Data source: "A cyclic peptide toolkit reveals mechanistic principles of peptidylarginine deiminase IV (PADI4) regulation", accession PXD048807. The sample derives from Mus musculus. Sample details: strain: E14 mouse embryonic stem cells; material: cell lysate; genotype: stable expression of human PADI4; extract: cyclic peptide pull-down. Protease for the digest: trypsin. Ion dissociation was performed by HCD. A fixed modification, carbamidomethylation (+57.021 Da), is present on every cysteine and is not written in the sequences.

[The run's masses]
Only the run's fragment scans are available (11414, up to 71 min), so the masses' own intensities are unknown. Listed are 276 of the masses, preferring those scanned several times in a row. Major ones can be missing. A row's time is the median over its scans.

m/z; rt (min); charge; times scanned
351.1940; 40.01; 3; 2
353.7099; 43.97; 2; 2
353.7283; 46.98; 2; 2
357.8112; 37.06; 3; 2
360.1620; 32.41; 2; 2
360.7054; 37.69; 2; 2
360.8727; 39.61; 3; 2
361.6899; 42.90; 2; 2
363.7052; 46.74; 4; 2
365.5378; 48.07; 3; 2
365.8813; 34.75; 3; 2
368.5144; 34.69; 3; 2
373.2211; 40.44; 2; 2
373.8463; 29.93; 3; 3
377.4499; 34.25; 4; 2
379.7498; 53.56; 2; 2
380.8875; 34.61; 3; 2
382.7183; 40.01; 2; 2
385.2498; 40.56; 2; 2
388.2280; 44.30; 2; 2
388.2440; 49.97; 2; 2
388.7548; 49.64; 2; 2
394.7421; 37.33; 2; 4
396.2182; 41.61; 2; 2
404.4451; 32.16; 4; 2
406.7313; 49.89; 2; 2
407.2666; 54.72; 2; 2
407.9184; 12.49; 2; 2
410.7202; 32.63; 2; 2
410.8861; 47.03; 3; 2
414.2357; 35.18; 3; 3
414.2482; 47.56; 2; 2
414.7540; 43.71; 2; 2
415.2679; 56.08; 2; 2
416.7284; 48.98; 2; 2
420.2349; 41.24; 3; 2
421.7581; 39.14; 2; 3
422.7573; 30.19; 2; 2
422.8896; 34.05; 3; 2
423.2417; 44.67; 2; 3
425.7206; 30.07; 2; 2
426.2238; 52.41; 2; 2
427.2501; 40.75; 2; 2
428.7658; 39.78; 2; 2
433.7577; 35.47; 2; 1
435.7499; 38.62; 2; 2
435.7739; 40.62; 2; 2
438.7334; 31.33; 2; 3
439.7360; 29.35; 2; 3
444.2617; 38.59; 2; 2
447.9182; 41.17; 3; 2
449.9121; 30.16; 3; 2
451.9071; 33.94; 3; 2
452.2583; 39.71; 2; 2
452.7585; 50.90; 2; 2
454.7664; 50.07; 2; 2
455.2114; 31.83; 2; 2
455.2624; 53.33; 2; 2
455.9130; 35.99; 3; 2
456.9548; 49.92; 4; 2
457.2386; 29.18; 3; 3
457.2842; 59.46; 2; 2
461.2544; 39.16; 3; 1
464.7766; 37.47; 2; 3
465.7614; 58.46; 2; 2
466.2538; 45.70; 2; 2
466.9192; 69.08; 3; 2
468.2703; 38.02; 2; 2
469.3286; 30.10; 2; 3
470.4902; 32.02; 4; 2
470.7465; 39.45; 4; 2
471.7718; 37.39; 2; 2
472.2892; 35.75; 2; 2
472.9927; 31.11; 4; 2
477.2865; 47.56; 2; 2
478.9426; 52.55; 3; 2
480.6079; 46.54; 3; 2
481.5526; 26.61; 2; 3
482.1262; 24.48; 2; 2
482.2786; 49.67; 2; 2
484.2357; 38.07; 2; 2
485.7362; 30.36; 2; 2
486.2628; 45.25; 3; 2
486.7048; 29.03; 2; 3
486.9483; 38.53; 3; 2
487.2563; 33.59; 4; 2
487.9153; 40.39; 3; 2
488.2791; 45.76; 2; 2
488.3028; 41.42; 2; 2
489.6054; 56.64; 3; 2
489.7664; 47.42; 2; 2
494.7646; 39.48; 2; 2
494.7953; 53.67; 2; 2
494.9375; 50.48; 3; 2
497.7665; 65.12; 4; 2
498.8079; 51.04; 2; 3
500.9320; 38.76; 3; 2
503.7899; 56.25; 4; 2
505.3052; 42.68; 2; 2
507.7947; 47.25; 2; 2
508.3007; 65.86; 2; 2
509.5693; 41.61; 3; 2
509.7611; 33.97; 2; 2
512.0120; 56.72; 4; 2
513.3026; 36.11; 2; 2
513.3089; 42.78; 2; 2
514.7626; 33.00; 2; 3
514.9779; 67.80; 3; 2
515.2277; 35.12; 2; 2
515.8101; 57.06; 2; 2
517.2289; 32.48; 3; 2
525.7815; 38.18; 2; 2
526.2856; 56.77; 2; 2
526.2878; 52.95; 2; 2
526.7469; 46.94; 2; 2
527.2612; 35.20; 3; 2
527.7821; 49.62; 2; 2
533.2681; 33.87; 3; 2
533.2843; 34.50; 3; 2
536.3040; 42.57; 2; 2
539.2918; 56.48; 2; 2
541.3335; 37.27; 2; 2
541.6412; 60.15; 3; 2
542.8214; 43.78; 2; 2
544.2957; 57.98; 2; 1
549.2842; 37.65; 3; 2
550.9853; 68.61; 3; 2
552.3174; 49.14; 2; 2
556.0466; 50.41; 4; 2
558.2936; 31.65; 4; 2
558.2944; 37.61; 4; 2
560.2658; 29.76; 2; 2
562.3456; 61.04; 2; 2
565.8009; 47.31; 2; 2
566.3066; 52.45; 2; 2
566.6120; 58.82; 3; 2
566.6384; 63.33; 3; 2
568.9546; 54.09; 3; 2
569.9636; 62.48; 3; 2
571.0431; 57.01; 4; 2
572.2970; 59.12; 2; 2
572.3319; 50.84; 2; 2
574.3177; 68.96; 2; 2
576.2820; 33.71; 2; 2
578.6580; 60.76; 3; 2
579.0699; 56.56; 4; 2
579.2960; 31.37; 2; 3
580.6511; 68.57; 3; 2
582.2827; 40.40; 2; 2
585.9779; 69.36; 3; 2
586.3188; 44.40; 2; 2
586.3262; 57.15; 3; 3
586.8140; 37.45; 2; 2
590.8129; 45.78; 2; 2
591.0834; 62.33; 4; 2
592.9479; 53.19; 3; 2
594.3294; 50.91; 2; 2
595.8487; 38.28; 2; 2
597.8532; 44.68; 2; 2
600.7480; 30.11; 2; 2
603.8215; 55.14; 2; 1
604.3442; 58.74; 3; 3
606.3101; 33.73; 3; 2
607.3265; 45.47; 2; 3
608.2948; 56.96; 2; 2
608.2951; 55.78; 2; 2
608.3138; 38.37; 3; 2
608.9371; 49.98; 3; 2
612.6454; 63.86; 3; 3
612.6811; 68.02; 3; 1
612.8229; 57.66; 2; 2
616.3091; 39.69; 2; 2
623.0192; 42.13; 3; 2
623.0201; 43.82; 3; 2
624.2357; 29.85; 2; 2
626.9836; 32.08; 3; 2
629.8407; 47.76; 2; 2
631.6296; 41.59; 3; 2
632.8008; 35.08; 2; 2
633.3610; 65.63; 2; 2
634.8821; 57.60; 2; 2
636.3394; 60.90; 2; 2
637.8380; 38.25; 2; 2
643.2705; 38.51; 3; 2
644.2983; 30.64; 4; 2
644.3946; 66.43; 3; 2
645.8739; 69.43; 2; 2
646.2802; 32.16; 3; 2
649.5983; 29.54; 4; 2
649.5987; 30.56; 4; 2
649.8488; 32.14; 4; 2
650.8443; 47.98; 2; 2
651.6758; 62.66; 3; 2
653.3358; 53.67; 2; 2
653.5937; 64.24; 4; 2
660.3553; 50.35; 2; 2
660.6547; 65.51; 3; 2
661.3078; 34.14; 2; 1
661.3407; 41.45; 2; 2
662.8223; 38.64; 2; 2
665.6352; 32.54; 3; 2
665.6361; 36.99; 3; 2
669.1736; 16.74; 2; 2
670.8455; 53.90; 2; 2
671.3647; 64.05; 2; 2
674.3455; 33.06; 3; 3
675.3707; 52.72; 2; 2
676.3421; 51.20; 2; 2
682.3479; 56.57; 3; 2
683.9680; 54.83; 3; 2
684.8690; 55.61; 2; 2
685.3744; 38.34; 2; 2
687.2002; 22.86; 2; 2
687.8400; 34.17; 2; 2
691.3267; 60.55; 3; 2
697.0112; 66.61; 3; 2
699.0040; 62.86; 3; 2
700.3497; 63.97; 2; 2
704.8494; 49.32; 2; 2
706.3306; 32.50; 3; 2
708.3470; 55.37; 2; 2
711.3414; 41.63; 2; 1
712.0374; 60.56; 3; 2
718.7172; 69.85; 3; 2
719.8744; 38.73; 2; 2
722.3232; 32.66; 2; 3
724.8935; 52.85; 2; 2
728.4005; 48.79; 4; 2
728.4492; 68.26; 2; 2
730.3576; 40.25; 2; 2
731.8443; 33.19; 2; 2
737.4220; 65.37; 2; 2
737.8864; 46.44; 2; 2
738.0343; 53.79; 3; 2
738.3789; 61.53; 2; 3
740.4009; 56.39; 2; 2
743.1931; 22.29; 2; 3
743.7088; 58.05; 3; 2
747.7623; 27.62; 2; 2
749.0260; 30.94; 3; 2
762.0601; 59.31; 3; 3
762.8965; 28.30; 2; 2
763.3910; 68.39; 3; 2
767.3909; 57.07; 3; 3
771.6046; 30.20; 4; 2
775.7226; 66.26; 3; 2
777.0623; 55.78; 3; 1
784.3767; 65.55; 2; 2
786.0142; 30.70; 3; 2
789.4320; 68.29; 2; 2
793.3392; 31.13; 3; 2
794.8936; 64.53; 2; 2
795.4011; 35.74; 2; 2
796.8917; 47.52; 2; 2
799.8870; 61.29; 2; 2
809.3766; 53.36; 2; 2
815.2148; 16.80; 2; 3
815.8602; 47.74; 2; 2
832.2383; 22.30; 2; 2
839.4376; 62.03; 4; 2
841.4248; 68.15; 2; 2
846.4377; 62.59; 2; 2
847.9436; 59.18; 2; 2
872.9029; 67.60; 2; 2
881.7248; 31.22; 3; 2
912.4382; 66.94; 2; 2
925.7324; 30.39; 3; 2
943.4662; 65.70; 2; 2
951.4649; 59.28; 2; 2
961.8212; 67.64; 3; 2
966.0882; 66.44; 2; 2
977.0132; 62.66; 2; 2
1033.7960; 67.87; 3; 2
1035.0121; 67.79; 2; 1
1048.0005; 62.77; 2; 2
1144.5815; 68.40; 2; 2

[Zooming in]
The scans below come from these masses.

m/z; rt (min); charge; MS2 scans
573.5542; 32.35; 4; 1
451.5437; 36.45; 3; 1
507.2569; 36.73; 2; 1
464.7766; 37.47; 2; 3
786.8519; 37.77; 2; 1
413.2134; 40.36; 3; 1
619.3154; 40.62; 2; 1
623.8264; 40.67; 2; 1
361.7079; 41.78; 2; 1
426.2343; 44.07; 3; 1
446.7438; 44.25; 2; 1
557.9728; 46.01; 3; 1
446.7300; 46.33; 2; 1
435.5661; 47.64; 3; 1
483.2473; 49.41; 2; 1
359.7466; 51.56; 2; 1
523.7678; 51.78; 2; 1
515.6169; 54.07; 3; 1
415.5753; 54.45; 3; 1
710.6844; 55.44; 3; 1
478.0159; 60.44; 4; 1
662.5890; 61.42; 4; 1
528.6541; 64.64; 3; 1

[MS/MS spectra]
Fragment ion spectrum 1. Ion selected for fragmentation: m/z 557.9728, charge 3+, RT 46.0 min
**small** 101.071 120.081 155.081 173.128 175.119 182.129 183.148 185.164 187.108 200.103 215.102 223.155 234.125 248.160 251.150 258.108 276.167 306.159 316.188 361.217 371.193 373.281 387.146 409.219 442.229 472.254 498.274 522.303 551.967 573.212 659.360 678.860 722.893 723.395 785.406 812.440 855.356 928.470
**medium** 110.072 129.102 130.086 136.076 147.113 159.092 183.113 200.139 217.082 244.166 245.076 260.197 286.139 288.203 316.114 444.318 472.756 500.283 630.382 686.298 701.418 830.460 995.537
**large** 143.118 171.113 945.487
Best hit: QVAQLHPLSSYSITK
Estimated confidence: 90%
Identified fragments:
  136.076 Y immonium
  110.072 H immonium
  129.102 y1-18
  147.113 y1
  995.537 y9
  200.139 a2
  130.086 y1-17
  248.160 y2
  785.406 y7
  522.303 b5-18
  723.395 y13(2+) iso1
  498.274 y9(2+)
  551.967 precursor-18(3+)
  722.893 y13(2+)
  678.860 y12-17(2+)
  659.360 b6-18
  409.219 b4-18
  101.071 a1

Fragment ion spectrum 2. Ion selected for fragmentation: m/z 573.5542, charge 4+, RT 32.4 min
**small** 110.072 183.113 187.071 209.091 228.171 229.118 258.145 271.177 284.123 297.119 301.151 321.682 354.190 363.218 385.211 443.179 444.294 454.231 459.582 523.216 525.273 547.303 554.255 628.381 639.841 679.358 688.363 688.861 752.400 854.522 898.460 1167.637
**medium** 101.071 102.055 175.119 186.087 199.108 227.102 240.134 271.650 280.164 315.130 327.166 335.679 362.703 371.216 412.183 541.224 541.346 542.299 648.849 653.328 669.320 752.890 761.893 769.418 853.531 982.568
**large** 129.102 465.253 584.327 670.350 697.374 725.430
Best hit: VKDAQQVEPEGQEKPSPAVVR
Estimated confidence: 99%
Identified fragments:
  697.374 y13(2+)
  725.430 y7
  670.350 b6
  465.253 y13(3+)
  584.327 y11(2+)
  752.890 y14-18(2+)
  102.055 E immonium
  335.679 b6(2+)
  541.346 y5
  175.119 y1
  227.102 EP internal
  853.531 y8
  648.849 y12(2+)
  315.130 DAQ internal
  240.134 EK-18 internal
  412.183 PEGQ internal
  769.418 b7
  541.224 PEGQE internal
  199.108 b4-17(2+)
  669.320 PEGQEK internal
  327.166 b6-17(2+)
  653.328 b6-17
  761.893 y14(2+)
  542.299 b5
  982.568 y9
  101.071 Q immonium
  186.087 GQ internal
  271.650 b5(2+)
  752.400 b7-17
  271.177 y5(2+)
  228.171 b2
  628.381 y6
  639.841 y12-18(2+)
  229.118 VE internal
  209.091 EP-18 internal
  363.218 y7(2+)
  284.123 PEG internal
  525.273 b5-17
  187.071 DA internal
  898.460 b8
  385.211 b7(2+)
  258.145 EK internal
  547.303 y10-17(2+)
  1167.637 y11
  688.861 y13-17(2+)
  688.363 y13-18(2+)
  454.231 QVEP internal
  444.294 y4

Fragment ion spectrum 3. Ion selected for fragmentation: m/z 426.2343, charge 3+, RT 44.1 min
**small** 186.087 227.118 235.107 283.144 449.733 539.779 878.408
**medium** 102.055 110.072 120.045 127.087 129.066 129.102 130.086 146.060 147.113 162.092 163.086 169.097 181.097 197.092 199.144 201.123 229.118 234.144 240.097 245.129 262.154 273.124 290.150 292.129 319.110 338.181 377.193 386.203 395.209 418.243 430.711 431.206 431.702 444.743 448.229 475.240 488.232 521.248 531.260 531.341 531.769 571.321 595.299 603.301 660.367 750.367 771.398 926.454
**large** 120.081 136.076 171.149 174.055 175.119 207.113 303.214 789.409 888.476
Best hit: VVW[+3.9949]VEEIDKR
Estimated confidence: 60%
Competing matches: VVW[+3.9949]VEELDKR [30%]
Identified fragments, taking the likeliest candidate:
  171.149 a2
  303.214 y2
  789.409 y6
  888.476 y7
  175.119 y1
  660.367 y5
  199.144 b2
  386.203 y6-18(2+)
  444.743 y7(2+)
  418.243 y3
  771.398 y6-18
  102.055 E immonium
  395.209 y6(2+)
  539.779 y8(2+)

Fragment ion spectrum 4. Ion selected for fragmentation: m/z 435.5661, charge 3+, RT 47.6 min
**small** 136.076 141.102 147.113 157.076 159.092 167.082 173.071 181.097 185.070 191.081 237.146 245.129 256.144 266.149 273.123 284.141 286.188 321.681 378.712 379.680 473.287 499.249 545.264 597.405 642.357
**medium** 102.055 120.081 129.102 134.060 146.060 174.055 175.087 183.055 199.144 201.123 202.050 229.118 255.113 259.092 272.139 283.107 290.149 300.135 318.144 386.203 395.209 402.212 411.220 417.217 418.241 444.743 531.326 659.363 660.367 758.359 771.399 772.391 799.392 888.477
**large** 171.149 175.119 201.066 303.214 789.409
Best hit: VVW[+31.9898]VEEIDKR
Estimated confidence: 60%
Competing matches: VVW[+31.9898]VEELDKR [30%]
Identified fragments, taking the likeliest candidate:
  303.214 y2
  171.149 a2
  175.119 y1
  789.409 y6
  660.367 y5
  888.477 y7
  199.144 b2
  418.241 y3
  386.203 y6-18(2+)
  290.149 VW[+31.9898]-28 internal
  531.326 y4
  318.144 VW[+31.9898] internal
  771.399 y6-18
  102.055 E immonium
  444.743 y7(2+)
  201.123 VE-28 internal
  229.118 VE internal
  395.209 y6(2+)
  417.217 b3
  259.092 EE internal
  545.264 y8-17(2+)
  642.357 y5-18
  159.092 W immonium
  321.681 y5-18(2+)
  286.188 y2-17

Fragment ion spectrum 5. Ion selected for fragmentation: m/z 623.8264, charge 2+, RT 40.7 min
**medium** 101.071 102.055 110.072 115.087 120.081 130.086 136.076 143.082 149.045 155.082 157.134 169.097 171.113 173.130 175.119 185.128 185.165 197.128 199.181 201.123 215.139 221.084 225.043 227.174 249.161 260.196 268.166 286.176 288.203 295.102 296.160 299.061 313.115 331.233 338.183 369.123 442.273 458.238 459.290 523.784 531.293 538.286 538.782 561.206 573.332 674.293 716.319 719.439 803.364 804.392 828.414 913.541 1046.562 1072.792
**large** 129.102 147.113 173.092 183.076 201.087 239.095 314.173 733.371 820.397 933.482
Best hit: EAILSCNQALK
Estimated confidence: 99%
Identified fragments:
  820.397 y7
  201.087 b2
  933.482 y8
  129.102 y1-18
  147.113 y1
  183.076 b2-18
  314.173 b3
  173.092 a2
  733.371 y6
  199.181 IL-28 internal
  130.086 y1-17
  201.123 LS internal
  296.160 b3-18
  260.196 y2
  573.332 y5
  101.071 Q immonium
  102.055 a1
  157.134 AI-28 internal
  1046.562 y9
  331.233 y3
  803.364 y7-17
  185.128 AI internal
  523.784 y9(2+)
  286.176 a3
  173.130 LS-28 internal
  458.238 y8-18(2+)
  442.273 y4-17
  227.174 IL internal
  459.290 y4

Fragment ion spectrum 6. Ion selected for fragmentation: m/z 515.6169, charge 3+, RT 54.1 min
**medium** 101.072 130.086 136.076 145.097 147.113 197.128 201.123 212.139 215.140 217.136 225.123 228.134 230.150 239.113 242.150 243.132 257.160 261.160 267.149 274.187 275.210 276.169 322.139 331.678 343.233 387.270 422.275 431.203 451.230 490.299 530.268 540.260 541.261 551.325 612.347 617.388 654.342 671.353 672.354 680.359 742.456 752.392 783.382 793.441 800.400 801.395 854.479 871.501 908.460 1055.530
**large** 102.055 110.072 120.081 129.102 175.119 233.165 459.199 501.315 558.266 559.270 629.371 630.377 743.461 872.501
Best hit: TKIFFDIEEFKK
Estimated confidence: 99%
Identified fragments:
  129.102 y1-18
  120.081 F immonium
  102.055 E immonium
  230.150 b2
  680.359 y5
  551.325 y4
  147.113 y1
  1055.530 y8
  752.392 b6
  130.086 y1-17
  331.678 y5-18(2+)
  793.441 y6
  422.275 y3
  908.460 y7
  212.139 b2-18
  490.299 b4
  343.233 b3
  275.210 y2

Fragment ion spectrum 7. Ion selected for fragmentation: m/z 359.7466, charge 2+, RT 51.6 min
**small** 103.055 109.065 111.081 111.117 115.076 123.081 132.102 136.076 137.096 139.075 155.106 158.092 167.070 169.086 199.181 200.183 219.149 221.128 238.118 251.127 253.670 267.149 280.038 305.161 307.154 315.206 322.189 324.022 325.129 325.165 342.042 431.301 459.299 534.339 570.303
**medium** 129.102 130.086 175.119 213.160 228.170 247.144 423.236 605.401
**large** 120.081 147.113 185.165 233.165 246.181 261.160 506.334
Best hit: no peptide assigned

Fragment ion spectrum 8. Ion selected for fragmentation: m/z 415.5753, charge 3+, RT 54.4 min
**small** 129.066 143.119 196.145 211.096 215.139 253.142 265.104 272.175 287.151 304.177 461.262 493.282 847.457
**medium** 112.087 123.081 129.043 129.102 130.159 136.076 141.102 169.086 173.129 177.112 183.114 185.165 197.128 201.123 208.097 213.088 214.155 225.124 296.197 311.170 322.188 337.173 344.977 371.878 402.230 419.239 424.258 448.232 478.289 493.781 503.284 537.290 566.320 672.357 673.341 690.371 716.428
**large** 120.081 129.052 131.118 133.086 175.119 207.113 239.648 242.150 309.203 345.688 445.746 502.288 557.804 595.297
Best hit: LQLSLPDFRR
Estimated confidence: 99%
Identified fragments:
  239.648 y3(2+)
  502.288 y8(2+)
  175.119 y1
  345.688 y5(2+)
  445.746 y7(2+)
  120.081 F immonium
  242.150 b2
  557.804 y9-17(2+)
  673.341 y5-17
  173.129 LS-28 internal
  225.124 b2-17
  566.320 y9(2+)
  478.289 y3
  201.123 LS internal
  690.371 y5
  337.173 y5-17(2+)
  402.230 y6(2+)
  214.155 a2
  672.357 y5-18
  112.087 R-17 immonium
  213.088 PD internal
  183.114 LS-18 internal
  493.781 y8-18(2+) iso1
  424.258 b4-18
  461.262 y3-17
  493.282 y8-18(2+)
  304.177 FR internal

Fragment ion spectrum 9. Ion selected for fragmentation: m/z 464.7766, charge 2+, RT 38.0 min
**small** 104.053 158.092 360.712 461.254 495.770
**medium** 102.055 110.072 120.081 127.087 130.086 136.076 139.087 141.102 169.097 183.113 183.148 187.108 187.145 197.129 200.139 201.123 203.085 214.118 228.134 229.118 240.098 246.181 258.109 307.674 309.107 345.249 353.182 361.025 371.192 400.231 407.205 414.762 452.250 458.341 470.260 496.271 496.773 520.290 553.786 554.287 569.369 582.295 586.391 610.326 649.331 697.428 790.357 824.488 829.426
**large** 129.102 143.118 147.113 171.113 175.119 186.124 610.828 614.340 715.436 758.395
Best hit: NVEQIVVK
Estimated confidence: 99%
Identified fragments:
  186.124 a2
  715.436 y6
  129.102 y1-18
  147.113 y1
  214.118 b2
  246.181 y2
  345.249 y3
  130.086 y1-17
  697.428 y6-18
  371.192 EQI internal
  470.260 VEQI internal
  353.182 EQI-18 internal
  586.391 y5
  102.055 E immonium
  569.369 y5-17

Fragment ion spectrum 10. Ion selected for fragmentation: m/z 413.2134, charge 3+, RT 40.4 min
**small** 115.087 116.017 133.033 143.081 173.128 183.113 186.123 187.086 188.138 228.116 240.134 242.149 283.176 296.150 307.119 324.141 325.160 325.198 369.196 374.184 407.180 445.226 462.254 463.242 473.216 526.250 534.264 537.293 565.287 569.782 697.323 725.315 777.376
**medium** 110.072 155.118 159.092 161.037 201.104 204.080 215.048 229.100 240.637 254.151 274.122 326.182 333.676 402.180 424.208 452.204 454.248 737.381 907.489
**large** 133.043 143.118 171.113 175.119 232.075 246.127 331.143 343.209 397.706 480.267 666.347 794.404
Best hit: VACIGAWHPAR
Estimated confidence: 99%
Identified fragments:
  343.209 y3
  794.404 y7
  246.127 CI-28 internal
  143.118 a2
  480.267 y4
  232.075 AC internal
  133.043 C(cam) immonium
  171.113 b2
  397.706 y7(2+)
  666.347 y5
  175.119 y1
  331.143 b3
  159.092 W immonium
  110.072 H immonium
  907.489 y8
  240.637 y4(2+)
  454.248 y8(2+)
  737.381 y6
  274.122 CI internal
  452.204 GAWH internal
  333.676 y5(2+)
  204.080 AC-28 internal
  326.182 y3-17
  402.180 ACIG internal
  369.196 y6(2+)
  534.264 y9(2+)
  777.376 y7-17
  242.149 IGA internal
  325.198 y3-18
  463.242 y4-17
  569.782 y10(2+)
  325.160 y5-17(2+)
  462.254 y4-18

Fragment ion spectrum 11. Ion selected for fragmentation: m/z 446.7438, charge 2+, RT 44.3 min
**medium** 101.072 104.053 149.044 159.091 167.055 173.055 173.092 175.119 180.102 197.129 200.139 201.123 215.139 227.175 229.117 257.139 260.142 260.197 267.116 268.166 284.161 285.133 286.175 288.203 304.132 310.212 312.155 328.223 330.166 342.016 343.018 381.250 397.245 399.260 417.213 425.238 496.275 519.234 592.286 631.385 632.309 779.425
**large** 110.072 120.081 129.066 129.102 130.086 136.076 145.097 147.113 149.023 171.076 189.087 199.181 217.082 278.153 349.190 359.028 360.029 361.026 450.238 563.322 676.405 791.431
Best hit: TDLITAMK
Estimated confidence: 99%
Identified fragments:
  217.082 b2
  450.238 y4
  676.405 y6
  147.113 y1
  189.087 a2
  129.102 y1-18
  563.322 y5
  278.153 y2
  130.086 y1-17
  349.190 y3
  791.431 y7
  199.181 LI-28 internal
  145.097 TA-28 internal
  330.166 b3
  201.123 DL-28 internal
  268.166 ITA-18 internal
  197.129 IT-18 internal
  227.175 LI internal
  173.092 TA internal
  286.175 ITA internal
  215.139 IT internal
  399.260 LITA internal
  312.155 b3-18
  104.053 M immonium
  328.223 LIT internal
  425.238 b4-18
  417.213 ITAM internal
  260.142 y2-18
  310.212 LIT-18 internal
  304.132 TAM internal
  229.117 DL internal

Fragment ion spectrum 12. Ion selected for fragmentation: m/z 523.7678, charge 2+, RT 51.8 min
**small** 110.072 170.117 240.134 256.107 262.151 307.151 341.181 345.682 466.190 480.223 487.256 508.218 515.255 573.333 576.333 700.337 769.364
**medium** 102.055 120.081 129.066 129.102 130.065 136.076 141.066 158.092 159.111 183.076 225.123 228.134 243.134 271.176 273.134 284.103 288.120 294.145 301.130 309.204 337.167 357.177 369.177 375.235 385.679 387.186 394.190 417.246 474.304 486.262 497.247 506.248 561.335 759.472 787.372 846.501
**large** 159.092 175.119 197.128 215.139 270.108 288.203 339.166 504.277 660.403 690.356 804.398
Best hit: ELNWSELR
Estimated confidence: 99%
Identified fragments:
  504.277 y4
  215.139 a2
  804.398 y6
  288.203 y2
  690.356 y5
  159.092 W immonium
  175.119 y1
  339.166 b3-18
  417.246 y3
  225.123 b2-18
  243.134 b2
  273.134 NW-28 internal
  787.372 y6-17
  337.167 y5-17(2+)
  102.055 a1
  394.190 y6-17(2+)
  486.262 y4-18
  271.176 y2-17
  301.130 NW internal
  357.177 b3
  228.134 LN internal
  158.092 y1-17
  345.682 y5(2+)
  515.255 precursor-17(2+)

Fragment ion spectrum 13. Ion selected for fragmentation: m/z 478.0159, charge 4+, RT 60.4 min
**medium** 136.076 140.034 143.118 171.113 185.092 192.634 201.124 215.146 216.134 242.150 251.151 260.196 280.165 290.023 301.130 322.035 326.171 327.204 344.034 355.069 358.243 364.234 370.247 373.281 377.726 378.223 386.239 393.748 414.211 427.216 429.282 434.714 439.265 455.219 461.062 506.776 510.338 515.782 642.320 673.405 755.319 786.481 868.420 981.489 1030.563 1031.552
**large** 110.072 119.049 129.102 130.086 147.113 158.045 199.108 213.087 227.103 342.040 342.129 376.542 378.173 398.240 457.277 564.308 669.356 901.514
Best hit: SKGLAPDLPEDLYHLIK
Estimated confidence: 99%
Identified fragments:
  669.356 b7
  213.087 PD internal
  564.308 y9(2+)
  457.277 b5
  376.542 y9(3+)
  199.108 b2-17
  147.113 y1
  129.102 y1-18
  901.514 y7
  342.129 PED internal
  227.103 PE internal
  130.086 y1-17
  110.072 H immonium
  136.076 Y immonium
  260.196 y2
  673.405 y5
  510.338 y4
  373.281 y3
  1030.563 y8
  506.776 y8-18(2+)
  429.282 a5
  414.211 LYH internal
  216.134 b2
  370.247 KGLA internal
  386.239 b4
  326.171 PDL internal
  786.481 y6
  143.118 GL-28 internal
  171.113 GL internal
  439.265 b5-18
  251.151 HL internal
  364.234 HLI internal
  242.150 GLA internal
  185.092 PD-28 internal
  393.748 y6(2+)
  515.782 y8(2+)
  358.243 a4
  301.130 YH internal

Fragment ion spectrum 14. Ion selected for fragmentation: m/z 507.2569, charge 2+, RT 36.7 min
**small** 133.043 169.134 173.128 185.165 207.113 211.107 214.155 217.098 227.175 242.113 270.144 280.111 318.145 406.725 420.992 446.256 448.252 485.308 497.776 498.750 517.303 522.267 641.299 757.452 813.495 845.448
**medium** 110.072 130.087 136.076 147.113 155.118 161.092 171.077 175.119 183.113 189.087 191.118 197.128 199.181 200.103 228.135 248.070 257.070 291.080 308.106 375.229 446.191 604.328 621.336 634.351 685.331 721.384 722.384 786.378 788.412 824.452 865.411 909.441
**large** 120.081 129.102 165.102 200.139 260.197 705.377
Best hit: NLTYM[+15.9949]VTR
Estimated confidence: 99%
Identified fragments:
  200.139 a2
  722.384 y6-64
  175.119 y1
  786.378 y6
  136.076 Y immonium
  621.336 y5-64
  685.331 y5
  375.229 y3
  228.135 b2
  522.267 y4
  211.107 b2-17
  498.750 precursor-17(2+)

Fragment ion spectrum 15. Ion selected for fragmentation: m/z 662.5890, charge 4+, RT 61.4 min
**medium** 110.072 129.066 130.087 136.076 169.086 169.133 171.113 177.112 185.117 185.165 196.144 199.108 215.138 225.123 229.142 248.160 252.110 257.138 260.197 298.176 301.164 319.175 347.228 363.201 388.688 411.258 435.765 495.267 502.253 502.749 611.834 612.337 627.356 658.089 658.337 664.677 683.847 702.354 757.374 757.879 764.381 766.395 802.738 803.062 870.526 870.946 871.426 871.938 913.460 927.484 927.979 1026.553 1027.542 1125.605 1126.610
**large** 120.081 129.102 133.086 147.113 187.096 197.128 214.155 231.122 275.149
Best hit: QIDSVNHINLFFTELREEDVTK
Estimated confidence: 99%
Identified fragments:
  120.081 F immonium
  214.155 a2
  147.113 y1
  129.102 y1-18
  248.160 y2
  110.072 H immonium
  658.337 precursor-17(4+)
  870.946 y14(2+)
  388.688 b7-18(2+)
  347.228 y3
  683.847 y11(2+)
  658.089 precursor-18(4+)
  130.087 y1-17
  757.879 y12(2+) iso1
  764.381 y19(3+)
  927.979 y15(2+) iso1
  225.123 b2-17
  757.374 y12(2+)
  495.267 y8(2+)
  802.738 y20(3+)
  927.484 y15(2+)
  502.749 b9-17(2+)
  502.253 b9-18(2+)
  702.354 y17(3+)

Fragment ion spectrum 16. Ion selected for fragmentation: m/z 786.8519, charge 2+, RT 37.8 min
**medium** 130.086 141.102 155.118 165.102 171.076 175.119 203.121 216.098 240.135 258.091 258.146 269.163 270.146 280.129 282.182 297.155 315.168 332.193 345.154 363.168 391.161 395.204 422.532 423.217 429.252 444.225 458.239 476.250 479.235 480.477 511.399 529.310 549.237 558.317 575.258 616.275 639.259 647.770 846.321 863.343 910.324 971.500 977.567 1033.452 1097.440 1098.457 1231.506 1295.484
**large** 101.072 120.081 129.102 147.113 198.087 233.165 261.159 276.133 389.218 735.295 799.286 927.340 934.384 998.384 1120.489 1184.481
Best hit: LFQSVAQCCM[+15.9949]GQK
Estimated confidence: 99%
Identified fragments:
  233.165 a2
  998.384 y8
  934.384 y8-64
  120.081 F immonium
  799.286 y6
  101.072 Q immonium
  276.133 FQ internal
  261.159 b2
  1120.489 y10-64
  1184.481 y10
  129.102 y1-18
  735.295 y6-64
  198.087 QS-18 internal
  927.340 y7
  389.218 b3
  147.113 y1
  458.239 b4-18
  639.259 y5
  332.193 y3
  647.770 y11-18(2+)
  476.250 b4
  345.154 FQS-18 internal
  130.086 y1-17
  575.258 y5-64
  216.098 QS internal
  1033.452 y9-64
  910.324 y7-17
  363.168 FQS internal
  258.146 y2-17
  315.168 y3-17

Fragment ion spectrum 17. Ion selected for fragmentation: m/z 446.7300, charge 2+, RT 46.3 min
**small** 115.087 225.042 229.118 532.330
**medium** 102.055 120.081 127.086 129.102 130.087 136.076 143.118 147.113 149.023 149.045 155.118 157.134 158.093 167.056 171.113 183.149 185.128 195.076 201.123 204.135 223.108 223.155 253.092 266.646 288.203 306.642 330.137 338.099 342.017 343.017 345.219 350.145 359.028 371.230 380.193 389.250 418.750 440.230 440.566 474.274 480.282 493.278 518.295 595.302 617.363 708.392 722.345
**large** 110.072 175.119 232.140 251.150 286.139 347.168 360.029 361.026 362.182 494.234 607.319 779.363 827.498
Best hit: LGDM[+15.9949]IATR
Estimated confidence: 90%
Identified fragments:
  779.363 y7
  286.139 b3
  607.319 y5
  175.119 y1
  722.345 y6
  171.113 b2
  143.118 a2
  158.093 y1-17

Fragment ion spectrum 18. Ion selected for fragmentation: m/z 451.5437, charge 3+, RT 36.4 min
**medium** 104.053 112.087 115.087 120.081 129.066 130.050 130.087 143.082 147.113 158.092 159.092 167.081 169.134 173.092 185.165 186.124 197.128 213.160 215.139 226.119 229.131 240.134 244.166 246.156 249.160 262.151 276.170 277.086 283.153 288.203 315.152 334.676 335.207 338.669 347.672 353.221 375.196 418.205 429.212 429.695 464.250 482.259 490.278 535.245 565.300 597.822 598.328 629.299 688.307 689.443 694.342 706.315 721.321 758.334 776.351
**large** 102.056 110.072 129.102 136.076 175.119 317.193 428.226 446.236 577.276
Best hit: EKLEM[+15.9949]EMEAAR
Estimated confidence: 99%
Identified fragments:
  446.236 y4
  175.119 y1
  317.193 y3
  577.276 y5
  102.056 a1
  428.226 y4-18
  240.134 b2-18
  246.156 y2
  104.053 M immonium
  482.259 b4-18
  158.092 y1-17
  115.087 AA-28 internal
  758.334 b6-18
  706.315 y6
  277.086 EM[+15.9949] internal
  229.131 y2-17
  629.299 b5-18
  429.212 y4-17
  776.351 b6
  353.221 b3-18
  688.307 y6-18
  315.152 b5-18(2+)
  112.087 R-17 immonium
  143.082 AA internal

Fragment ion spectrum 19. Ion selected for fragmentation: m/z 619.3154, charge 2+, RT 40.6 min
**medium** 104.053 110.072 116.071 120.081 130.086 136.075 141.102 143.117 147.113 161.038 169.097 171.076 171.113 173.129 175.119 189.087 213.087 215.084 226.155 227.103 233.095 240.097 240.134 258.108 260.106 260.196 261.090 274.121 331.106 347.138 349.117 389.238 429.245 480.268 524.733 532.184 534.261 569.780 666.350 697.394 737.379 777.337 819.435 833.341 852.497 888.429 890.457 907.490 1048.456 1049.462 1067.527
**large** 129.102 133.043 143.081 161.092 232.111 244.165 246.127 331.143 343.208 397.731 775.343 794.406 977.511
Same neutral mass as scan 10, in a different charge state and at about the same time. Shared peaks include that scan's y3, y4, y5, y6, y7, y8, y9(2+) and y10(2+).
Best hit: VACIGAWHPAR
Estimated confidence: 99%
Identified fragments:
  133.043 C(cam) immonium
  794.406 y7
  331.143 b3
  343.208 y3
  907.490 y8
  666.350 y5
  480.268 y4
  175.119 y1
  171.113 b2
  1067.527 y9
  143.117 a2
  110.072 H immonium
  534.261 y9(2+)
  569.780 y10(2+)
  890.457 y8-17
  737.379 y6

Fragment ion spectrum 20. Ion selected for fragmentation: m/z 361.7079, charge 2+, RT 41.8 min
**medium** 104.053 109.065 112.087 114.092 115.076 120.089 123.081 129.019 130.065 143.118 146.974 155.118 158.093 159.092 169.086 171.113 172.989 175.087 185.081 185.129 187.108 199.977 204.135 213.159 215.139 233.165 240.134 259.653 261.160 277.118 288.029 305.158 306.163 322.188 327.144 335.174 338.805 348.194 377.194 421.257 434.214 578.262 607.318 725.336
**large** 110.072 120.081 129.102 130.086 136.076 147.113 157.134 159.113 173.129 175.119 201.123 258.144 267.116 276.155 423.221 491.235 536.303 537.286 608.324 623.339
Best hit: unassigned

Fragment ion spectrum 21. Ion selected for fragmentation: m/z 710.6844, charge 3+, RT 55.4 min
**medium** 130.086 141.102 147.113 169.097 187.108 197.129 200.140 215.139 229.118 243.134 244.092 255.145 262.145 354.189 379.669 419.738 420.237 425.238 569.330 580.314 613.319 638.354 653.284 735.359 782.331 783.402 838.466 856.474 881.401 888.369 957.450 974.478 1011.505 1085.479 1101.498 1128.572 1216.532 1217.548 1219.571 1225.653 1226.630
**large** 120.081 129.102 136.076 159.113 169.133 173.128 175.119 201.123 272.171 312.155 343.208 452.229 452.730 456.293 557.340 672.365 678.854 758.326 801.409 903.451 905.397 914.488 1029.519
Best hit: AKGEEQDFPVDLEDTIAPR
Estimated confidence: 99%
Identified fragments:
  672.365 y6
  1029.519 y9
  905.397 b8
  312.155 PVD internal
  120.081 b3-18(2+)
  801.409 y7
  557.340 y5
  343.208 y3
  272.171 y2
  201.123 DL-28 internal
  456.293 y4
  169.133 PV-28 internal
  175.119 y1
  758.326 b7
  914.488 y8
  197.129 PV internal
  255.145 y2-17
  1216.532 b11
  735.359 y13-18(2+)
  1011.505 y9-18
  200.140 b2
  783.402 y7-18
  425.238 PVDL internal
  215.139 TI internal
  229.118 DL internal
  613.319 y11(2+)
  169.097 AP internal
  1225.653 y11
  957.450 y17-17(2+)
  888.369 b8-17
  243.134 LE internal
  244.092 QD internal
  141.102 AP-28 internal
  379.669 b7(2+)

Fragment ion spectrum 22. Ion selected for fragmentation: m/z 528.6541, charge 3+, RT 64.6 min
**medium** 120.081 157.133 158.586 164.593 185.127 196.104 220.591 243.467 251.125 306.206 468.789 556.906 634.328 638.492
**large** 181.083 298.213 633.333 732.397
Best hit: LALLLSQLVGSQSVR
Estimated confidence: 90%
Identified fragments:
  633.333 y6
  732.397 y7
  298.213 b3
  185.127 b2
  157.133 a2

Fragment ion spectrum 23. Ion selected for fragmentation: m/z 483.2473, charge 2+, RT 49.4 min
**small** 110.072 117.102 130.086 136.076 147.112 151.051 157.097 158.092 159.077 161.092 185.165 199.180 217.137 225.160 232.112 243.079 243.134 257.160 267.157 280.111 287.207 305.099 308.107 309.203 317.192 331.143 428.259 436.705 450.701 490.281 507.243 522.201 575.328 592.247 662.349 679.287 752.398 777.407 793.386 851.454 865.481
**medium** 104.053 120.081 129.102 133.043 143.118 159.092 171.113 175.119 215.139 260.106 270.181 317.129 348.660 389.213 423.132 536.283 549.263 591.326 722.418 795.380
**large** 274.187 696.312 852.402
Best hit: LGVCFDVR
Estimated confidence: 99%
Identified fragments:
  274.187 y2
  696.312 y5
  852.402 y7
  175.119 y1
  536.283 y4
  171.113 b2
  795.380 y6
  129.102 GV-28 internal
  133.043 C(cam) immonium
  348.660 y5(2+)
  143.118 a2
  389.213 y3
  120.081 F immonium
  423.132 CFD internal
  270.181 b3
  317.129 GVC internal
  260.106 VC internal
  679.287 y5-17
  280.111 CF-28 internal
  158.092 y1-17
  157.097 GV internal
  308.107 CF internal
  257.160 y2-17
  522.201 VCFD internal
  232.112 VC-28 internal

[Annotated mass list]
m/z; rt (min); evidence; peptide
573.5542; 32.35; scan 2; VKDAQQVEPEGQEKPSPAVVR
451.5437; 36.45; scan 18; EKLEM[+15.9949]EMEAAR
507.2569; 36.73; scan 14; NLTYM[+15.9949]VTR
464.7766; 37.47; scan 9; NVEQIVVK
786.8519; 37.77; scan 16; LFQSVAQCCM[+15.9949]GQK
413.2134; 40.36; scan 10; VACIGAWHPAR
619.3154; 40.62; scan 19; VACIGAWHPAR
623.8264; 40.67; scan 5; EAILSCNQALK
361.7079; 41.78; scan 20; no label
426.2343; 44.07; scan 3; VVW[+3.9949]VEEIDKR (I or L uncertain)
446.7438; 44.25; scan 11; TDLITAMK
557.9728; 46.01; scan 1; QVAQLHPLSSYSITK
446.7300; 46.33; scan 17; LGDM[+15.9949]IATR
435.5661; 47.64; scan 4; VVW[+31.9898]VEEIDKR (I or L uncertain)
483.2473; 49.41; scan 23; LGVCFDVR
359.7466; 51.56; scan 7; no label
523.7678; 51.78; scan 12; ELNWSELR
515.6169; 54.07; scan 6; TKIFFDIEEFKK
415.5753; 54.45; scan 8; LQLSLPDFRR
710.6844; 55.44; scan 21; AKGEEQDFPVDLEDTIAPR
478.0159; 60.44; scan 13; SKGLAPDLPEDLYHLIK
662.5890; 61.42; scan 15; QIDSVNHINLFFTELREEDVTK
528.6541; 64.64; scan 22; LALLLSQLVGSQSVR